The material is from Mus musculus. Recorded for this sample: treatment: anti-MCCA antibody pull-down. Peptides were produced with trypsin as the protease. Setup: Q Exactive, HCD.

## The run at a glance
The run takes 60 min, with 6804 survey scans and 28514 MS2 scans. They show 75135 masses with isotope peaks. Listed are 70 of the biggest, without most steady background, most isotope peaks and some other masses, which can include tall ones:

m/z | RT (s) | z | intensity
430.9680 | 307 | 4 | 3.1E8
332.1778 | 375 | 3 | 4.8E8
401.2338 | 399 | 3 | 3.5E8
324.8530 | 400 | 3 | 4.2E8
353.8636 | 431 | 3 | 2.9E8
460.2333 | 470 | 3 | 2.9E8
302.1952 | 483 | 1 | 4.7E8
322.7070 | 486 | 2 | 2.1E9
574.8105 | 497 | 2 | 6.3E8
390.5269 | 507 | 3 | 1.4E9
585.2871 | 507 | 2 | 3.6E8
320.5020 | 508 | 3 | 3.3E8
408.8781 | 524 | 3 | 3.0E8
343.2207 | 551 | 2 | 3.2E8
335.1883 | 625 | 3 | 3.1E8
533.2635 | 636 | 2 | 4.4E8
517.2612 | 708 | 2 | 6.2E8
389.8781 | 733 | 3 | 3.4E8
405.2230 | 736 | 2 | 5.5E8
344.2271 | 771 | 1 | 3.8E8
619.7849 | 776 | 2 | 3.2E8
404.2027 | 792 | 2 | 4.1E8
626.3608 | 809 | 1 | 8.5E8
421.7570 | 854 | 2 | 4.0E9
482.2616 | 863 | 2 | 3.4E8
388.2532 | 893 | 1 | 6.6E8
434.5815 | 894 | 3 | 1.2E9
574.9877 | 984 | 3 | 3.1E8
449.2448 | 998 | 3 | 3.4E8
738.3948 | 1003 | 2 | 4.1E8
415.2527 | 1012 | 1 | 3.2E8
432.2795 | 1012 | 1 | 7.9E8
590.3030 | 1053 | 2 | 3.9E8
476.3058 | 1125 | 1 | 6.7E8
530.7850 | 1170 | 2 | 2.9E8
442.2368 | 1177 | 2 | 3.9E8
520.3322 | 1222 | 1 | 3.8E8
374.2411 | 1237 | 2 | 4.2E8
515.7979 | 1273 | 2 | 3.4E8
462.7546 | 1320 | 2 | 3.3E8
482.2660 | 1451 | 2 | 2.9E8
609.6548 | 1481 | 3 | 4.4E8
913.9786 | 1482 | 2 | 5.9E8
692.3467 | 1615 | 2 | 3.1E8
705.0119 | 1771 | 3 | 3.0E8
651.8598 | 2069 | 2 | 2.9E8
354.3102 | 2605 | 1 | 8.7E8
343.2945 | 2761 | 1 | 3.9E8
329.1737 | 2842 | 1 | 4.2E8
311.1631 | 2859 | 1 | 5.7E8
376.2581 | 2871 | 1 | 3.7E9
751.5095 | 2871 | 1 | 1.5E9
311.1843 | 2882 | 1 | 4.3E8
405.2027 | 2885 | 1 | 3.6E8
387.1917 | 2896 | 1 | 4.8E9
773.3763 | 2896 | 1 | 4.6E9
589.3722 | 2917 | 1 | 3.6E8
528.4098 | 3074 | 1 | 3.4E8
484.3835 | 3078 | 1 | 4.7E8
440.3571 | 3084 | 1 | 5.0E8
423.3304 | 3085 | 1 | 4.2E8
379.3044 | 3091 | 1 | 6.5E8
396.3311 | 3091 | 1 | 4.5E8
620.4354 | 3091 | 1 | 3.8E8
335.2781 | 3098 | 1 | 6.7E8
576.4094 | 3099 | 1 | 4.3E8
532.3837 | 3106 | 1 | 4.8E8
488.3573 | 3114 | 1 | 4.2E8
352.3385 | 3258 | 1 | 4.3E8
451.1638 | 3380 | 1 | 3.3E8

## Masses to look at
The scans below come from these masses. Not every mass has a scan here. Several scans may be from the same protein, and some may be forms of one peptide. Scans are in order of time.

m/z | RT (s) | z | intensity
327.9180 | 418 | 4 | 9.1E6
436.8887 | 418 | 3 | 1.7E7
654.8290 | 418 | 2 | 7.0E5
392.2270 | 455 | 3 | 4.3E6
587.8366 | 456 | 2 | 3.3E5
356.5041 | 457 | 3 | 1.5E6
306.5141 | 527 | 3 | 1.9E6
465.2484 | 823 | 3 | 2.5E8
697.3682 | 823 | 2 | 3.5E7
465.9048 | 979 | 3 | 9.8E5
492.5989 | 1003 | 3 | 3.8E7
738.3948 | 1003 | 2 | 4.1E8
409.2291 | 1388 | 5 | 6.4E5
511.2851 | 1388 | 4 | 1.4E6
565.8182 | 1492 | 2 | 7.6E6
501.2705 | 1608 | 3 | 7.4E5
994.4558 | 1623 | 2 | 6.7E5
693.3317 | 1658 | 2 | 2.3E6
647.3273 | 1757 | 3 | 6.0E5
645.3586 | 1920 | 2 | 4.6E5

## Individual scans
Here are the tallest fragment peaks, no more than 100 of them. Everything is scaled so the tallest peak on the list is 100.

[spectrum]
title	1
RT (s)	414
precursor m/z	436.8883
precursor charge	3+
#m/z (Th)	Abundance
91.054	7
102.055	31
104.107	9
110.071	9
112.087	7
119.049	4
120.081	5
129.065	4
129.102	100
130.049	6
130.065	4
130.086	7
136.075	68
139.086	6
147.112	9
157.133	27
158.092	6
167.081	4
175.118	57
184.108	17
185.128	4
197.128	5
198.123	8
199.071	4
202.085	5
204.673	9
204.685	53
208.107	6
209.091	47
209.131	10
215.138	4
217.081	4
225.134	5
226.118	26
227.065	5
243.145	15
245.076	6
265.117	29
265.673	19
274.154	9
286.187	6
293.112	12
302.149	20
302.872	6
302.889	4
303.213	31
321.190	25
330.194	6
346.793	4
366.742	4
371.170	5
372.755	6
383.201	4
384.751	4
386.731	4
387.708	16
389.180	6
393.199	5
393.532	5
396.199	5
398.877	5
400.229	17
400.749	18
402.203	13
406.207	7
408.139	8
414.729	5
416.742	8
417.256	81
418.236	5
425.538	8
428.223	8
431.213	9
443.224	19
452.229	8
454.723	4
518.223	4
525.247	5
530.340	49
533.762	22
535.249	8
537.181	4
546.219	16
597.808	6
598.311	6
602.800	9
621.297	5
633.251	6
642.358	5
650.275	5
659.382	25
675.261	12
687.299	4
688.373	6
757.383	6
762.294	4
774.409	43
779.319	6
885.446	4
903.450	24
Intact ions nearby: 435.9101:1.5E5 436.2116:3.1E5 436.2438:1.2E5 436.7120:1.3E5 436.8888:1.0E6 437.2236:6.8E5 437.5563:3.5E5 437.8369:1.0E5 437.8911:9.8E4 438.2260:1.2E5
Ranking:
1. NKYEDEINKR: high, 99%
Protein: Keratin, type II cytoskeletal 1 (KRT1, P04264, Homo sapiens) (or a close relative), a common contaminant
Assignments:
102.06  immonium E
112.09  immonium R-17
136.08  immonium Y
158.09  y1-17
175.12  y1
209.13  y3(2+)
217.08  int. ED-28
225.13  b2-18
226.12  b2-17
227.07  int. ED-18
243.15  b2
245.08  int. ED
265.12  int. YE-28
265.67  y4(2+)
286.19  y2-17
293.11  int. YE
303.21  y2
321.19  y5-18(2+)
330.19  y5(2+)
387.71  y6(2+)
389.18  b3-17
398.88  y9(3+)
400.23  y3-17
406.21  b3
408.14  int. YED
417.26  y3
431.21  p-17(3+)
443.22  y7-18(2+)
452.23  y7(2+)
518.22  b4-17
525.25  y8-17(2+)
530.34  y4
533.76  y8(2+)
535.25  b4
537.18  int. YEDE
597.81  y9(2+)
598.31  y9(2+)+i
633.25  b5-17
642.36  y5-17
650.28  b5
659.38  y5
757.38  y6-17
762.29  b6-17
774.41  y6
779.32  b6
885.45  y7-18
903.45  y7

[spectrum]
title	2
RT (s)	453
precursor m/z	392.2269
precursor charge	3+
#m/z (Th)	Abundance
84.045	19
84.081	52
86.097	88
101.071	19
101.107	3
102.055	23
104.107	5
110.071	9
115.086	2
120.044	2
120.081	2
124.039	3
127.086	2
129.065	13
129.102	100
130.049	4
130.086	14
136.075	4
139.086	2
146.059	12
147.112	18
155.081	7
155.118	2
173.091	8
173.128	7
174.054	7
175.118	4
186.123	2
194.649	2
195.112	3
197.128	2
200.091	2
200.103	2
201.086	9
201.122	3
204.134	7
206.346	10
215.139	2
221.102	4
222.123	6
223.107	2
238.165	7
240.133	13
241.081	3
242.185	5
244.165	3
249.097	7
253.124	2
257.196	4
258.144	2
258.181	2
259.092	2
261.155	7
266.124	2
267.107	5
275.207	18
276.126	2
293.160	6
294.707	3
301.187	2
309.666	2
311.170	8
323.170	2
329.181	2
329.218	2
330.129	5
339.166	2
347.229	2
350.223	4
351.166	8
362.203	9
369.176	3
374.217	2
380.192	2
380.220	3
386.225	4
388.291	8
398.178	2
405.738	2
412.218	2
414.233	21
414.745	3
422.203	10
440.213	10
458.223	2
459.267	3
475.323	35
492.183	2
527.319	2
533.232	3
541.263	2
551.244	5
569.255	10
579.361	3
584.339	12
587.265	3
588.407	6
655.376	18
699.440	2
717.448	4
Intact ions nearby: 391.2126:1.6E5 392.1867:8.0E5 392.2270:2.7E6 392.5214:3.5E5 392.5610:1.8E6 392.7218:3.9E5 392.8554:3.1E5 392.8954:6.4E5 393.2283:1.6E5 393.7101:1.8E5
Ranking:
1. EKAEELSLKK: high, 99%
Protein: Myomesin-1 (Myom1, Q62234)
Assignments:
84.05  immonium E-18
84.08  immonium K-17
86.10  immonium L/I
101.11  immonium K
102.06  a1
129.10  y1-18
130.09  y1-17
147.11  y1
194.65  y3(2+)
221.10  b4-17(2+)
238.17  y4(2+)
240.13  b2-18
257.20  y2-18
258.14  b2
258.18  y2-17
275.21  y2
294.71  y5(2+)
301.19  a3
311.17  b3-18
329.18  b3
329.22  int. SLK
330.13  int. AEE
350.22  y6-18(2+)
386.23  p-18(3+)
388.29  y3
414.75  y7-18(2+)
440.21  b4-18
458.22  b4
459.27  y8(2+)
475.32  y4
569.26  b5-18
587.27  b5
588.41  y5
699.44  y6-18
717.45  y6

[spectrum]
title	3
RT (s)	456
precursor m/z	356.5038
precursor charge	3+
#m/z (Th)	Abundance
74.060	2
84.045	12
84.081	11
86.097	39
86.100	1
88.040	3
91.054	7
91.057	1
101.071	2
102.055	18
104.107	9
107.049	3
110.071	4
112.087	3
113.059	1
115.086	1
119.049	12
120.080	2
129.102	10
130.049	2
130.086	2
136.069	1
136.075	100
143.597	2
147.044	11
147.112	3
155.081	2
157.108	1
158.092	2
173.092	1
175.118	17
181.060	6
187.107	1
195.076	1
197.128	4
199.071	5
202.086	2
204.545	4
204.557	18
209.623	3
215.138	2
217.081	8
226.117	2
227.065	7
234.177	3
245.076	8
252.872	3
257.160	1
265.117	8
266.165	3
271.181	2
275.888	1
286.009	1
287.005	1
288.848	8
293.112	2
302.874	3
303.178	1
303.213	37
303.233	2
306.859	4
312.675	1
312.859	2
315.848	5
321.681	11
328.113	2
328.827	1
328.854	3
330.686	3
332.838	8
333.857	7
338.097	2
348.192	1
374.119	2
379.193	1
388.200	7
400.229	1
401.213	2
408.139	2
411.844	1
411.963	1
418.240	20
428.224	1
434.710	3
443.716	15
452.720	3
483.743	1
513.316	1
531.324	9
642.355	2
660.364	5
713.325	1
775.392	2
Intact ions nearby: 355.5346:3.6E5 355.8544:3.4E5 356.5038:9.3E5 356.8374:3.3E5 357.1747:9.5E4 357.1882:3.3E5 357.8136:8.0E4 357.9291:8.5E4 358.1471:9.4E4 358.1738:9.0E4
Against scan 1, the neutral mass is about 241.15 Da lighter. Recurring here: scan 1's y1 and y2. Moved by the same mass, divided by the ion's charge: scan 1's y5 to 418.24 (y3 here), y5(2+) to 209.62 (y3(2+) here).
Ranking:
1. YEDEIN[Deamidated]KR: high, 99%
Protein: Keratin, type II cytoskeletal 1 (KRT1, P04264, Homo sapiens) (or a close relative), a common contaminant
Assignments:
84.05  immonium E-18
84.08  immonium K-17
86.10  immonium L/I
88.04  immonium D
102.06  immonium E
112.09  immonium R-17
136.08  immonium Y
143.60  y2-17(2+)
157.11  y1-18
158.09  y1-17
175.12  y1
209.62  y3(2+)
217.08  int. ED-28
227.07  int. ED-18
245.08  int. ED
265.12  a2
266.17  y4(2+)
293.11  b2
303.21  y2
321.68  y5-18(2+)
330.69  y5(2+)
374.12  int. EDE
379.19  y6-18(2+)
388.20  y6(2+)
400.23  y3-18
401.21  y3-17
408.14  b3
418.24  y3
443.72  y7-18(2+)
452.72  y7(2+)
513.32  y4-18
531.32  y4
642.36  y5-18
660.36  y5
775.39  y6

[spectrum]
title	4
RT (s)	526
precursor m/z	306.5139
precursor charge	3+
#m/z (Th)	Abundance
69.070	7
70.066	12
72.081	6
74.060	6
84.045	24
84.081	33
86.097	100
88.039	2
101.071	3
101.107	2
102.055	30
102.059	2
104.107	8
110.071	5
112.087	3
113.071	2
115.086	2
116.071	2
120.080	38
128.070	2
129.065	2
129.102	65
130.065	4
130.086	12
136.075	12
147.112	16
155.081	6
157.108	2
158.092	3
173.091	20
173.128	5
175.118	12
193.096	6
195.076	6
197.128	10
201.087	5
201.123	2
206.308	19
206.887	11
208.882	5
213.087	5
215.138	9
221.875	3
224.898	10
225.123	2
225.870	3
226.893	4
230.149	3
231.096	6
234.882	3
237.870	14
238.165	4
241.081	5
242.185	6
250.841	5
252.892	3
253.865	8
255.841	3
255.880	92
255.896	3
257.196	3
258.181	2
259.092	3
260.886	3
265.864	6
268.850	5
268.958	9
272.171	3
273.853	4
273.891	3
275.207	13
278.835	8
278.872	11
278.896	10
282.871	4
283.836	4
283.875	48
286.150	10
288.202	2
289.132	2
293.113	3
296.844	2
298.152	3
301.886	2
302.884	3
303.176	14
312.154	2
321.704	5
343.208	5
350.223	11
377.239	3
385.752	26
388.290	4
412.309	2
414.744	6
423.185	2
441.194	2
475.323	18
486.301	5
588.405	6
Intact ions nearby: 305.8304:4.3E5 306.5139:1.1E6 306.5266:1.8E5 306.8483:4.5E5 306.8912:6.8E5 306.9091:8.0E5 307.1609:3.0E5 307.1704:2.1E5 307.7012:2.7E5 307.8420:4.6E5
Against scan 2, this peptide measures about 257.14 Da lighter. Shared peaks include scan 2's y1, y2, y3, y4, y4(2+) and y5. Moved by the same mass: that scan's b4 to 201.09 (b2 here).
Ranking:
1. AEELSLKK: high, 99%
Protein: Myomesin-1 (Myom1, Q62234)
Assignments:
74.06  y1(2+)
84.05  immonium E-18
84.08  immonium K-17
86.10  immonium L/I
101.11  immonium K
102.06  immonium E
129.10  y1-18
130.09  y1-17
147.11  y1
173.09  a2
201.09  b2
238.17  y4(2+)
257.20  y2-18
258.18  y2-17
275.21  y2
350.22  y6-18(2+)
388.29  y3
414.74  y7-18(2+)
475.32  y4
588.41  y5

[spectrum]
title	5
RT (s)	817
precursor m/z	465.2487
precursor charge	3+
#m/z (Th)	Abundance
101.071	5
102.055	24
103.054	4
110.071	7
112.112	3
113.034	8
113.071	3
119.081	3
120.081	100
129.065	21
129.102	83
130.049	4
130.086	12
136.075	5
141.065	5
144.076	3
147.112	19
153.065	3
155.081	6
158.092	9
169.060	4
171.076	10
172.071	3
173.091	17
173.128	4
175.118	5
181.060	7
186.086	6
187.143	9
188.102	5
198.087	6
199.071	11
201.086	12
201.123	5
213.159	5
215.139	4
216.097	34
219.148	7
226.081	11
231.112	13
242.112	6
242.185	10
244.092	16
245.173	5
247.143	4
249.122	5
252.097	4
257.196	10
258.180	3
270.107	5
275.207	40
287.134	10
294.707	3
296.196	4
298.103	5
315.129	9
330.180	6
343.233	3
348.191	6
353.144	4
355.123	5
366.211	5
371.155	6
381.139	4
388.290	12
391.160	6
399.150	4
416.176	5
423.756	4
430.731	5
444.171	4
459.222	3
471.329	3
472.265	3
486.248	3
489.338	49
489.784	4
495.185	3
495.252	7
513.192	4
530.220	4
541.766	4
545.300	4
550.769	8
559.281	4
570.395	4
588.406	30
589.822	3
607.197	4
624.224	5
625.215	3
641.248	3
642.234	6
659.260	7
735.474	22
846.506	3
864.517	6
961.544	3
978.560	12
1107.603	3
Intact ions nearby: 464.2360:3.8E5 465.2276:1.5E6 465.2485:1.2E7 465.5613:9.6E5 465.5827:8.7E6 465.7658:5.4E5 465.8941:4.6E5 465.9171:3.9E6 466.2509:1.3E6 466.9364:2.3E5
Ranking:
1. TNAENEFVTIKK: high, 99%
Protein: Keratin, type II cytoskeletal 1 (KRT1, P04264, Homo sapiens) (or a close relative), a common contaminant
Assignments:
102.06  immonium E
120.08  immonium F
129.10  y1-18
130.09  y1-17
147.11  y1
158.09  int. NA-28
173.09  int. AE-28
173.13  int. VT-28
186.09  int. NA
187.14  int. TI-28
188.10  a2
198.09  b2-18
199.07  b2-17
201.09  int. AE
201.12  int. VT
215.14  int. TI
216.10  b2
219.15  int. FV-28
226.08  int. EN-18
242.19  int. IK
244.09  int. EN
245.17  y4(2+)
247.14  int. FV
257.20  y2-18
258.18  y2-17
270.11  b3-17
275.21  y2
287.13  b3
294.71  y5(2+)
315.13  int. NAE
330.18  int. FVT-18
343.23  int. TIK
348.19  int. FVT
388.29  y3
391.16  int. NEF
399.15  b4-17
416.18  b4
423.76  y7-18(2+)
444.17  int. AENE
471.33  y4-18
489.34  y4
489.78  y8(2+)
513.19  b5-17
530.22  b5
545.30  y9-18(2+)
570.40  y5-18
588.41  y5
589.82  y10(2+)
641.25  b6-18
642.23  b6-17
659.26  b6
735.47  y6
846.51  y7-18
864.52  y7
978.56  y8
1107.60  y9

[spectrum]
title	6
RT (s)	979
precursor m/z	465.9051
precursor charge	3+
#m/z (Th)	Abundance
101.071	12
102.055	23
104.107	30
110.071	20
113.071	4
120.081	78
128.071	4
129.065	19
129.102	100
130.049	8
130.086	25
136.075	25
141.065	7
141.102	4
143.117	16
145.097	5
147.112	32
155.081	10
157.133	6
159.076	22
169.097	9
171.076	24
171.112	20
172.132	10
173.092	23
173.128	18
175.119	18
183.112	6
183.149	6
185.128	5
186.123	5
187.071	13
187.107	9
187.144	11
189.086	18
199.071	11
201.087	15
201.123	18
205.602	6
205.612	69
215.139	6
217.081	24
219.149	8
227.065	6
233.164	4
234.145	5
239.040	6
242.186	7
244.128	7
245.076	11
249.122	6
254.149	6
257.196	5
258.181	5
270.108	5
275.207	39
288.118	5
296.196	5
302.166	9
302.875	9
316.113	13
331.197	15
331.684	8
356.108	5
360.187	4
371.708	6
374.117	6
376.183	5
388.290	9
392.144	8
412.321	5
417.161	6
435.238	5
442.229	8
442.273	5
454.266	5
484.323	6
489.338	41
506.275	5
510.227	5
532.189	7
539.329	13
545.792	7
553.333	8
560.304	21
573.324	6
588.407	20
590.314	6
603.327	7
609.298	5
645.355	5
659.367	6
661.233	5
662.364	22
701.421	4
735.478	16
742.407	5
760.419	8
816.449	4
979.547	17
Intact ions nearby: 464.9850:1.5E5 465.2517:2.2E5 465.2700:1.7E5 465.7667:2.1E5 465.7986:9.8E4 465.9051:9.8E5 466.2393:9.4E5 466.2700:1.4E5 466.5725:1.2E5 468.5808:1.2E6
Against scan 5, this peptide measures about 1.97 Da heavier. Recurring here: that scan's y1, y2, y3, y4, y5 and y6. Moved by the same mass: that scan's b5 to 532.19, b6 to 661.23.
Ranking:
1. TN[Deamidated]AEN[Deamidated]EFVTIKK: high, 99%
Protein: Keratin, type II cytoskeletal 1 (KRT1, P04264, Homo sapiens) (or a close relative), a common contaminant
Assignments:
102.06  immonium E
120.08  immonium F
129.10  y1-18
130.09  y1-17
147.11  y1
189.09  a2
199.07  b2-18
217.08  b2
257.20  y2-18
258.18  y2-17
270.11  b3-18
275.21  y2
288.12  b3
316.11  int. N[Deamidated]AE
356.11  int. EN[Deamidated]E-18
374.12  int. EN[Deamidated]E
376.18  int. EFV
388.29  y3
392.14  int. N[Deamidated]EF
417.16  b4
489.34  y4
532.19  b5
545.79  y9-18(2+)
588.41  y5
590.31  y10(2+)
661.23  b6
735.48  y6
979.55  y8

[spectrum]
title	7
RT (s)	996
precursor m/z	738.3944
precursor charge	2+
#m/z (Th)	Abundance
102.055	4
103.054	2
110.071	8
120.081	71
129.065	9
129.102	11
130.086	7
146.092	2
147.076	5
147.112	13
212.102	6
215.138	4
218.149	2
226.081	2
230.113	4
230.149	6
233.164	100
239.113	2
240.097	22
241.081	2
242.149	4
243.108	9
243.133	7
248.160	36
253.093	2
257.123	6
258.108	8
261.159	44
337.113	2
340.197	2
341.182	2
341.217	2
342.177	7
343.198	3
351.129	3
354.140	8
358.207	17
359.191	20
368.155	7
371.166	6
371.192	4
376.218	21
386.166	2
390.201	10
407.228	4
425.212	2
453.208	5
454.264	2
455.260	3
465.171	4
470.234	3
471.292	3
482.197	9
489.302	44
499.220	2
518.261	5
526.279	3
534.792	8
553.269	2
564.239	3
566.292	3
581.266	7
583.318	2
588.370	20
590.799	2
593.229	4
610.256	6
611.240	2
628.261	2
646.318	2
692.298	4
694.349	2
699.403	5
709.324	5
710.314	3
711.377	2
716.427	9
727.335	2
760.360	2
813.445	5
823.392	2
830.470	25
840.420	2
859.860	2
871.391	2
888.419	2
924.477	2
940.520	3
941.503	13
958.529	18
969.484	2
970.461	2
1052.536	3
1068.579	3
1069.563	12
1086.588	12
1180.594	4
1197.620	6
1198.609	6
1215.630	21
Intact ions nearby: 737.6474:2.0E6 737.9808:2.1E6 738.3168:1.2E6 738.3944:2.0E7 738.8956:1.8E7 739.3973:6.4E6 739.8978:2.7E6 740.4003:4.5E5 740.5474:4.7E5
Ranking:
1. FLEQQNQVLQTK: high, 99%
Protein: Keratin, type II cytoskeletal 1 (KRT1, P04264, Homo sapiens) (or a close relative), a common contaminant
Assignments:
102.06  immonium E
120.08  immonium F
129.10  y1-18
130.09  y1-17
147.11  y1
212.10  int. QT-18
215.14  int. LE-28
230.11  int. QT
230.15  y2-18
233.16  a2
240.10  int. EQ-18
242.15  int. LQ
243.11  int. QN
243.13  int. LE
248.16  y2
257.12  int. QQ
258.11  int. EQ
261.16  b2
341.22  int. QVL
342.18  int. NQV
343.20  int. LQT
358.21  y3-18
359.19  y3-17
368.16  int. EQQ-18
371.17  int. QQN
371.19  int. LEQ
376.22  y3
386.17  int. EQQ
390.20  b3
407.23  y7-17(2+)
455.26  int. NQVL
470.23  int. QNQV
471.29  y4-18
489.30  y4
518.26  b4
534.79  y9-18(2+)
588.37  y5
646.32  b5
699.40  y6-17
716.43  y6
760.36  b6
813.45  y7-17
830.47  y7
871.39  b7-17
888.42  b7
940.52  y8-18
941.50  y8-17
958.53  y8
969.48  b8-18
970.46  b8-17
1068.58  y9-18
1069.56  y9-17
1086.59  y9
1197.62  y10-18
1198.61  y10-17
1215.63  y10

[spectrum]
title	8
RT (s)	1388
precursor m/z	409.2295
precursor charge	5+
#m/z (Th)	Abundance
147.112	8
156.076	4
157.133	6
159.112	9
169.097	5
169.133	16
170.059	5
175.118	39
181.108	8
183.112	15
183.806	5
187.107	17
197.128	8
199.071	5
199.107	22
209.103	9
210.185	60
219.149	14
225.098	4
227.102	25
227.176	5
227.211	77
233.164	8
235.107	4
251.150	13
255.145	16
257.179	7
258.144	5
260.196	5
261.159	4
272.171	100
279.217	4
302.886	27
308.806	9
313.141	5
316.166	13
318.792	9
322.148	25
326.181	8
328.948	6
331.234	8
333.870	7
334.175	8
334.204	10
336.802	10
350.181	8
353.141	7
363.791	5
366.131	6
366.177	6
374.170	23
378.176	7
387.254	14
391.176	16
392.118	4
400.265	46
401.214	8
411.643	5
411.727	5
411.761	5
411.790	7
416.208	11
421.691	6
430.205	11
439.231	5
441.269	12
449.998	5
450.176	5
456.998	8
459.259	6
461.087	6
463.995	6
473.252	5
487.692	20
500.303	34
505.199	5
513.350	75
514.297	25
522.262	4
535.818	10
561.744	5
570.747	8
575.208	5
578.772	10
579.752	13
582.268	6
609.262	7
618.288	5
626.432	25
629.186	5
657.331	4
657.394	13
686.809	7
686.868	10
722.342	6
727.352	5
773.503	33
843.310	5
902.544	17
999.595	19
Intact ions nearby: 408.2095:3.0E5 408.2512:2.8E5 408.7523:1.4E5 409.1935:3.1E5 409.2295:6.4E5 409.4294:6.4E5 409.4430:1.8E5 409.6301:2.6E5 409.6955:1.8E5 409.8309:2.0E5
Ranking:
1. LNEDHLLHAPEFIIKPR: high, 99%
Protein: Myomesin-1 (Myom1, Q62234)
Assignments:
175.12  y1
255.15  y2-17
257.18  y4(2+)
272.17  y2
333.87  y8(3+)
366.18  int. DHL
374.17  int. PEF
387.25  y6(2+)
400.27  y3
500.30  y8(2+)
513.35  y4
522.26  b9(2+)
535.82  y9(2+)
609.26  b5
626.43  y5
722.34  b6
773.50  y6
902.54  y7
999.60  y8

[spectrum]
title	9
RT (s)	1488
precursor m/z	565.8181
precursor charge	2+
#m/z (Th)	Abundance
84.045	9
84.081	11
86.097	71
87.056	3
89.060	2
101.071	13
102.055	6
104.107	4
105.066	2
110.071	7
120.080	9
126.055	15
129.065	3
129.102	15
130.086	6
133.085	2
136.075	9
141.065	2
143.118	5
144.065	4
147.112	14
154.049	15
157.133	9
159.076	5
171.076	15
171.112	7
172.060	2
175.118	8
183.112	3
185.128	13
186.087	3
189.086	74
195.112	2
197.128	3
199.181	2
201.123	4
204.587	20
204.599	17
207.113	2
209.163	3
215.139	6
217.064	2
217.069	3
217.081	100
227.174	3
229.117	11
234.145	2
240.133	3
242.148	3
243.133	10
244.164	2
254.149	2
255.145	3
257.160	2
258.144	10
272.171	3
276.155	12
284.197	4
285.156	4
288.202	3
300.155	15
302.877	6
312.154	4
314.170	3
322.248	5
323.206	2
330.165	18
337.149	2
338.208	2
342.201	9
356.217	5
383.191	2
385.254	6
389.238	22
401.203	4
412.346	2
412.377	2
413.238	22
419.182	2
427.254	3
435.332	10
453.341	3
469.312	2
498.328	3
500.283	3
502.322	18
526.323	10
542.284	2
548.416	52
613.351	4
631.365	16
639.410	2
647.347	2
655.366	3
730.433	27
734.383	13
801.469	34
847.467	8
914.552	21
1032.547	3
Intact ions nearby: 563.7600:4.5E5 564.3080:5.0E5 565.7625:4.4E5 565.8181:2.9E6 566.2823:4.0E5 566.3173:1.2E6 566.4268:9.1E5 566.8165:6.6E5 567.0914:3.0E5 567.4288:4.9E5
Ranking:
1. SELAVEILEK: high, 99%
Protein: Myomesin-1 (Myom1, Q62234)
Assignments:
84.05  immonium E-18
84.08  immonium K-17
86.10  immonium L/I
102.06  immonium E
129.10  y1-18
130.09  y1-17
143.12  int. AV-28
147.11  y1
157.13  int. LA-28
171.11  int. AV
185.13  int. LA
189.09  a2
199.18  int. IL-28
201.12  int. VE-28
215.14  int. EL-28
217.08  b2
227.17  int. IL
229.12  int. VE
243.13  int. EL
258.14  y2-18
276.16  y2
284.20  int. LAV
300.16  int. AVE
312.15  b3-18
314.17  int. ELA
330.17  b3
338.21  int. EIL-18
342.20  int. VEI
356.22  int. EIL
383.19  b4-18
389.24  y3
401.20  b4
413.24  int. ELAV
502.32  y4
613.35  y5-18
631.37  y5
730.43  y6
801.47  y7
914.55  y8

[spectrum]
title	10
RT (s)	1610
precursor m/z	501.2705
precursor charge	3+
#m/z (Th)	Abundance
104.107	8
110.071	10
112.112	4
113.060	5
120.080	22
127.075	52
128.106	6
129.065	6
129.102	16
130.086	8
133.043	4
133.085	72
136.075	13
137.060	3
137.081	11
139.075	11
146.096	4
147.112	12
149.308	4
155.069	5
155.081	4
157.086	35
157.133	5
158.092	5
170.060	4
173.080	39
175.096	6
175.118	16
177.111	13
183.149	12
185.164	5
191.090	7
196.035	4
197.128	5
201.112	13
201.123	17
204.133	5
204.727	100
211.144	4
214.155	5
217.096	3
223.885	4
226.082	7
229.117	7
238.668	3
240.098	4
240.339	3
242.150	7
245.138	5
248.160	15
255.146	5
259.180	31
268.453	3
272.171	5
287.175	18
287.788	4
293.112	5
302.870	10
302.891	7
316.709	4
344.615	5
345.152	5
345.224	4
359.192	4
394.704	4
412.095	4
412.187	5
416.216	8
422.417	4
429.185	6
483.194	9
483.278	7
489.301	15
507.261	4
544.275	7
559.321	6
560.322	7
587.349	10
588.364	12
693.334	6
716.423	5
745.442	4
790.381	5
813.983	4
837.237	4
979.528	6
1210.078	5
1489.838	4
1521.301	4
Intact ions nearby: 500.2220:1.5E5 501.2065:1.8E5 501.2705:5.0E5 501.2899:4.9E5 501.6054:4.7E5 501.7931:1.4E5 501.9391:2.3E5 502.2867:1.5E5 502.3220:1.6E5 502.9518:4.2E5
Compared with scan 7, this peptide measures about 26.02 Da heavier. The peaks in common include scan 7's y1, y2, y4, y5 and y6. Shifted by that mass: scan 7's b2 to 287.18, b3 to 416.22, b4 to 544.28.
Ranking:
1. [Delta:H(2)C(2)]-FLEQQNQVLQTK: medium, 70%
2. another sequence or form: very low, 30%
Protein: Keratin, type II cytoskeletal 1 (KRT1, P04264, Homo sapiens) (or a close relative), a common contaminant, if the peptide is right
Assignments:
120.08  immonium F
129.10  y1-18
130.09  y1-17
146.10  a1
147.11  y1
248.16  y2
259.18  a2
287.18  b2
359.19  y3-17
416.22  b3
489.30  y4
544.28  b4
588.36  y5
716.42  y6

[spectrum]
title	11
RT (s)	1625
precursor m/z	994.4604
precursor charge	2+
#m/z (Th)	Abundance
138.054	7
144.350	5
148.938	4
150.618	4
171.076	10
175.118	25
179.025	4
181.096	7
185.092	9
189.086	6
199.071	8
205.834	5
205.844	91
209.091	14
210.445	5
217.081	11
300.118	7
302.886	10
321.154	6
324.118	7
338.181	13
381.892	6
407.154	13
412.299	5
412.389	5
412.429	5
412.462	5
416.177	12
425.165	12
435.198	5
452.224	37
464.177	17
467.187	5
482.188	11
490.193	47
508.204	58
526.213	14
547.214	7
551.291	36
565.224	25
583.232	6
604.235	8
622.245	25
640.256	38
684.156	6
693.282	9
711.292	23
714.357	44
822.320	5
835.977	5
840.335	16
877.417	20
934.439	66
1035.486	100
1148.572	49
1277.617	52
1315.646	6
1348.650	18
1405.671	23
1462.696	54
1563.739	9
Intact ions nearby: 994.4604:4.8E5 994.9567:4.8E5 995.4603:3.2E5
Ranking:
1. [Gln->pyro-Glu]-QPDTTGGAEITGYYVNYR: fairly high, 90%
Protein: Myomesin-1 (Myom1, Q62234)
Assignments:
175.12  y1
181.10  a2
189.09  int. DT-28
199.07  int. DT-18
209.09  b2
217.08  int. DT
321.15  y2-17
324.12  b3
338.18  y2
407.15  b4-18
425.17  b4
435.20  y3-17
452.22  y3
508.20  b5-18
526.21  b5
551.29  y4
565.22  b6-18
583.23  b6
622.25  b7-18
640.26  b7
693.28  b8-18
711.29  b8
714.36  y5
822.32  b9-18
840.34  b9
877.42  y6
934.44  y7
1035.49  y8
1148.57  y9
1277.62  y10
1348.65  y11
1405.67  y12
1462.70  y13
1563.74  y14

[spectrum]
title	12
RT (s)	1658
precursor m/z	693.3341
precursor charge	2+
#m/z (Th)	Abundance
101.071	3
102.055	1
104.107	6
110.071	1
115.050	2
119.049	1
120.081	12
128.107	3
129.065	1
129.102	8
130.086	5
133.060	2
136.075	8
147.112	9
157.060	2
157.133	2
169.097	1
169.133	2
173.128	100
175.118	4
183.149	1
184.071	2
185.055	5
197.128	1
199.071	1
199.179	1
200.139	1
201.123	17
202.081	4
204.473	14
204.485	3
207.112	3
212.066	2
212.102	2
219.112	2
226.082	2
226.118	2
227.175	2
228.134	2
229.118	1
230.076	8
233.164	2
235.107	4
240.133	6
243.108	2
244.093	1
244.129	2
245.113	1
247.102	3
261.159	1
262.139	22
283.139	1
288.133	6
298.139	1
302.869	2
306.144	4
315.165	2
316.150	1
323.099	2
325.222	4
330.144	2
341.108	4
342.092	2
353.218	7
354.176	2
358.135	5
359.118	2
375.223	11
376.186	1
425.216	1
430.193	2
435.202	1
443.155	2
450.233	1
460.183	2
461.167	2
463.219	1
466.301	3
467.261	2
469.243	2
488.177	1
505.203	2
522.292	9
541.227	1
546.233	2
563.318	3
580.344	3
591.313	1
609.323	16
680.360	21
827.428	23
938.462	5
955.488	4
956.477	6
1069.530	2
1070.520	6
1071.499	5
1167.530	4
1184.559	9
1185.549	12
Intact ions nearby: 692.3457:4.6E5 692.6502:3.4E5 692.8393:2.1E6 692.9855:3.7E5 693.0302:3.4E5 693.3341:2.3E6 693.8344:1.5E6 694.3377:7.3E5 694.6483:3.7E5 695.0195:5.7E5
Ranking:
1. SLNN[Deamidated]Q[Deamidated]FASFIDK: low, 40%
2. SLNN[Deamidated]QFASFIDK as its M+1 isotope: very low, 25%
3. SLN[Deamidated]NQ[Deamidated]FASFIDK: very low, 25%
4. SLN[Deamidated]N[Deamidated]QFASFIDK: very low, 10%
Protein: Keratin, type II cytoskeletal 1 (KRT1, P04264, Homo sapiens) (or a close relative), a common contaminant
Assignments (best match):
120.08  immonium F
129.10  y1-18
130.09  y1-17
147.11  y1
173.13  a2
200.14  int. LN-28
201.12  b2
202.08  int. NN[Deamidated]-28
207.11  int. SF-28
219.11  int. FA
228.13  int. LN
229.12  int. ID
230.08  int. NN[Deamidated]
233.16  int. FI-28
235.11  int. SF
244.13  y2-18
245.11  y2-17
261.16  int. FI
262.14  y2
288.13  int. FAS-18
298.14  b3-17
306.14  int. FAS
315.17  b3
359.12  int. NN[Deamidated]Q[Deamidated]
375.22  y3
376.19  int. FID
430.19  b4
463.22  int. SFID
522.29  y4
541.23  b5-18
591.31  y5-18
609.32  y5
680.36  y6
827.43  y7
938.46  y8-18
956.48  y8
1071.50  y9
1167.53  y10-18
1185.55  y10

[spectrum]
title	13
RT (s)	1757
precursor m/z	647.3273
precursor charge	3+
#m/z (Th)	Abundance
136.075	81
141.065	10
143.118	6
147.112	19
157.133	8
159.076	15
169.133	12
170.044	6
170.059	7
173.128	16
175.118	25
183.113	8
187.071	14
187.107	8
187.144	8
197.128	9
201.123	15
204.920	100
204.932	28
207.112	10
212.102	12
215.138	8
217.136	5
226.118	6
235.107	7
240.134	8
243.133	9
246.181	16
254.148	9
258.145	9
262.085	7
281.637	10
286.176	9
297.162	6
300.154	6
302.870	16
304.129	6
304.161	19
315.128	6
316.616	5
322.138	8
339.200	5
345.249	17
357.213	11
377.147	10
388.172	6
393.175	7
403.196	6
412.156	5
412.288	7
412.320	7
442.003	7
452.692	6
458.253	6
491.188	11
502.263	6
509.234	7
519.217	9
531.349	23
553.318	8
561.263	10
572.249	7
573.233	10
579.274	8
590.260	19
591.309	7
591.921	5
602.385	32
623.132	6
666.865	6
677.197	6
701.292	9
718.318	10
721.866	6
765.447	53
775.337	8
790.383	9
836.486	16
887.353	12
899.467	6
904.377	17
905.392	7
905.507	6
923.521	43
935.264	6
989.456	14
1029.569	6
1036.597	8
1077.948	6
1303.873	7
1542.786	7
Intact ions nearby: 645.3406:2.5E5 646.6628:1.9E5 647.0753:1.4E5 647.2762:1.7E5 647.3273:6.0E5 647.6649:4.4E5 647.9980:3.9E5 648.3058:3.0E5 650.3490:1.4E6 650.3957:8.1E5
Ranking:
1. ASAM[Oxidation]NVQGELSAYASVVVK: high, 99%
Protein: Myomesin-1 (Myom1, Q62234)
Assignments:
136.08  immonium Y
141.07  b2-18
147.11  y1
159.08  b2
173.13  y3(2+)
183.11  int. LS-18
187.07  int. GE
187.11  int. SV
201.12  int. LS
207.11  int. AY-28
212.10  b3-18
215.14  int. EL-28
235.11  int. AY
240.13  int. ASV-18
243.13  int. EL
246.18  y2
258.15  int. ASV
262.09  int. M[Oxidation]N
286.18  int. SVV
300.15  int. GEL
304.13  int. SAY-18
315.13  int. QGE
322.14  int. SAY
345.25  y3
357.21  int. ASVV
377.15  b4
393.18  int. SAYA
491.19  b5
531.35  y5
572.25  b6-18
573.23  b6-17
590.26  b6
602.39  y6
666.87  y13-18(2+)
701.29  b7-17
718.32  b7
765.45  y7
775.34  b8
836.49  y8
887.35  b9-17
904.38  b9
905.51  y9-18
923.52  y9
1036.60  y10

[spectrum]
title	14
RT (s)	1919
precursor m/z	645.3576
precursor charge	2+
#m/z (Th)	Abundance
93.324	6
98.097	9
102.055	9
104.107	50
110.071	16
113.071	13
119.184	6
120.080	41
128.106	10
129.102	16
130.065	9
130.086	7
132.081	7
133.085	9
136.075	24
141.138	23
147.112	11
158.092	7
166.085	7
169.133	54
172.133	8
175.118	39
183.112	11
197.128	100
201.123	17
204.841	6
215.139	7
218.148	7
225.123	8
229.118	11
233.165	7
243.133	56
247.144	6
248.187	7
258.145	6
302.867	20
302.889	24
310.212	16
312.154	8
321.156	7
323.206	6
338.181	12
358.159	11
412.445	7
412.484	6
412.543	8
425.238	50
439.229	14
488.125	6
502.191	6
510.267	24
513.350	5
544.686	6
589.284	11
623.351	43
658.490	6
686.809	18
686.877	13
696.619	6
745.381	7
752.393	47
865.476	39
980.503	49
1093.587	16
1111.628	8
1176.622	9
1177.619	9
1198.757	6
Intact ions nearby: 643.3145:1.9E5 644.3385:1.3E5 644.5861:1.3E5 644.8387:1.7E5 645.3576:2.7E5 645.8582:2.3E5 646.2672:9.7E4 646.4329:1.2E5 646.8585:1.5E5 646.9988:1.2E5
Ranking:
1. [Delta:H(2)C(2)]-LGLDIEIATYR: medium, 80%
2. another sequence or form: very low, 20%
Assignments:
102.06  immonium E
136.08  immonium Y
158.09  y1-17
169.13  a2
175.12  y1
197.13  b2
201.12  int. LD-28
215.14  int. IE-28
225.12  int. IE-18
229.12  int. LD
243.13  int. IE
310.21  b3
321.16  y2-17
338.18  y2
358.16  int. DIE
425.24  b4
439.23  y3
510.27  y4
623.35  y5
752.39  y6
865.48  y7
980.50  y8
1093.59  y9

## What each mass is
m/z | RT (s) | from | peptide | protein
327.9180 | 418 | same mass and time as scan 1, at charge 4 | NKYEDEINKR | KRT1 of Homo sapiens (or a close relative), a contaminant
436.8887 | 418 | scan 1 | NKYEDEINKR | KRT1 of Homo sapiens (or a close relative), a contaminant
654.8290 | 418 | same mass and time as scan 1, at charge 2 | NKYEDEINKR | KRT1 of Homo sapiens (or a close relative), a contaminant
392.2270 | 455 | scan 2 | EKAEELSLKK | Myom1
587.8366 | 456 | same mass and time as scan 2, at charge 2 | EKAEELSLKK | Myom1
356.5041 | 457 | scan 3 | YEDEIN[Deamidated]KR | KRT1 of Homo sapiens (or a close relative), a contaminant
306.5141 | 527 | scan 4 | AEELSLKK | Myom1
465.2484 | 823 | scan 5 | TNAENEFVTIKK | KRT1 of Homo sapiens (or a close relative), a contaminant
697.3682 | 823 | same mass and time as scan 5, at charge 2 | TNAENEFVTIKK | KRT1 of Homo sapiens (or a close relative), a contaminant
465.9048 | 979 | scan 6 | TN[Deamidated]AEN[Deamidated]EFVTIKK | KRT1 of Homo sapiens (or a close relative), a contaminant
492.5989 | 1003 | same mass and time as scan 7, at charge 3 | FLEQQNQVLQTK | KRT1 of Homo sapiens (or a close relative), a contaminant
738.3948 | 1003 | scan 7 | FLEQQNQVLQTK | KRT1 of Homo sapiens (or a close relative), a contaminant
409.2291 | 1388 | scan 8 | LNEDHLLHAPEFIIKPR | Myom1
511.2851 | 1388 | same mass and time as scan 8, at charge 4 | LNEDHLLHAPEFIIKPR | Myom1
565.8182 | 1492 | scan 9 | SELAVEILEK | Myom1
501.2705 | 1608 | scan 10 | [Delta:H(2)C(2)]-FLEQQNQVLQTK (uncertain) | KRT1 of Homo sapiens (or a close relative), a contaminant, if the peptide is right
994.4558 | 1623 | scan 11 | [Gln->pyro-Glu]-QPDTTGGAEITGYYVNYR | Myom1
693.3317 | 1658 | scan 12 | SLNN[Deamidated]Q[Deamidated]FASFIDK (modification uncertain) | KRT1 of Homo sapiens (or a close relative), a contaminant
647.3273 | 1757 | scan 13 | ASAM[Oxidation]NVQGELSAYASVVVK | Myom1
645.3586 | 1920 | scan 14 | [Delta:H(2)C(2)]-LGLDIEIATYR (uncertain) | -

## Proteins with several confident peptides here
- Scans 1, 3, 5, 6, 7 and 12: 5 peptides of Keratin, type II cytoskeletal 1 (KRT1, P04264, Homo sapiens), a common contaminant. These scans cover residues 186-197, 200-211 and 268-289 of its 644 residues. 3 of the peptides could also come from a close relative. Scan 10 may belong here too.
- Scans 2, 4, 8, 9, 11 and 13: 6 peptides of Myomesin-1 (Myom1, Q62234). These scans cover residues 228-237, 249-265, 333-351, 938-955 and 1230-1239 of its 1667 residues.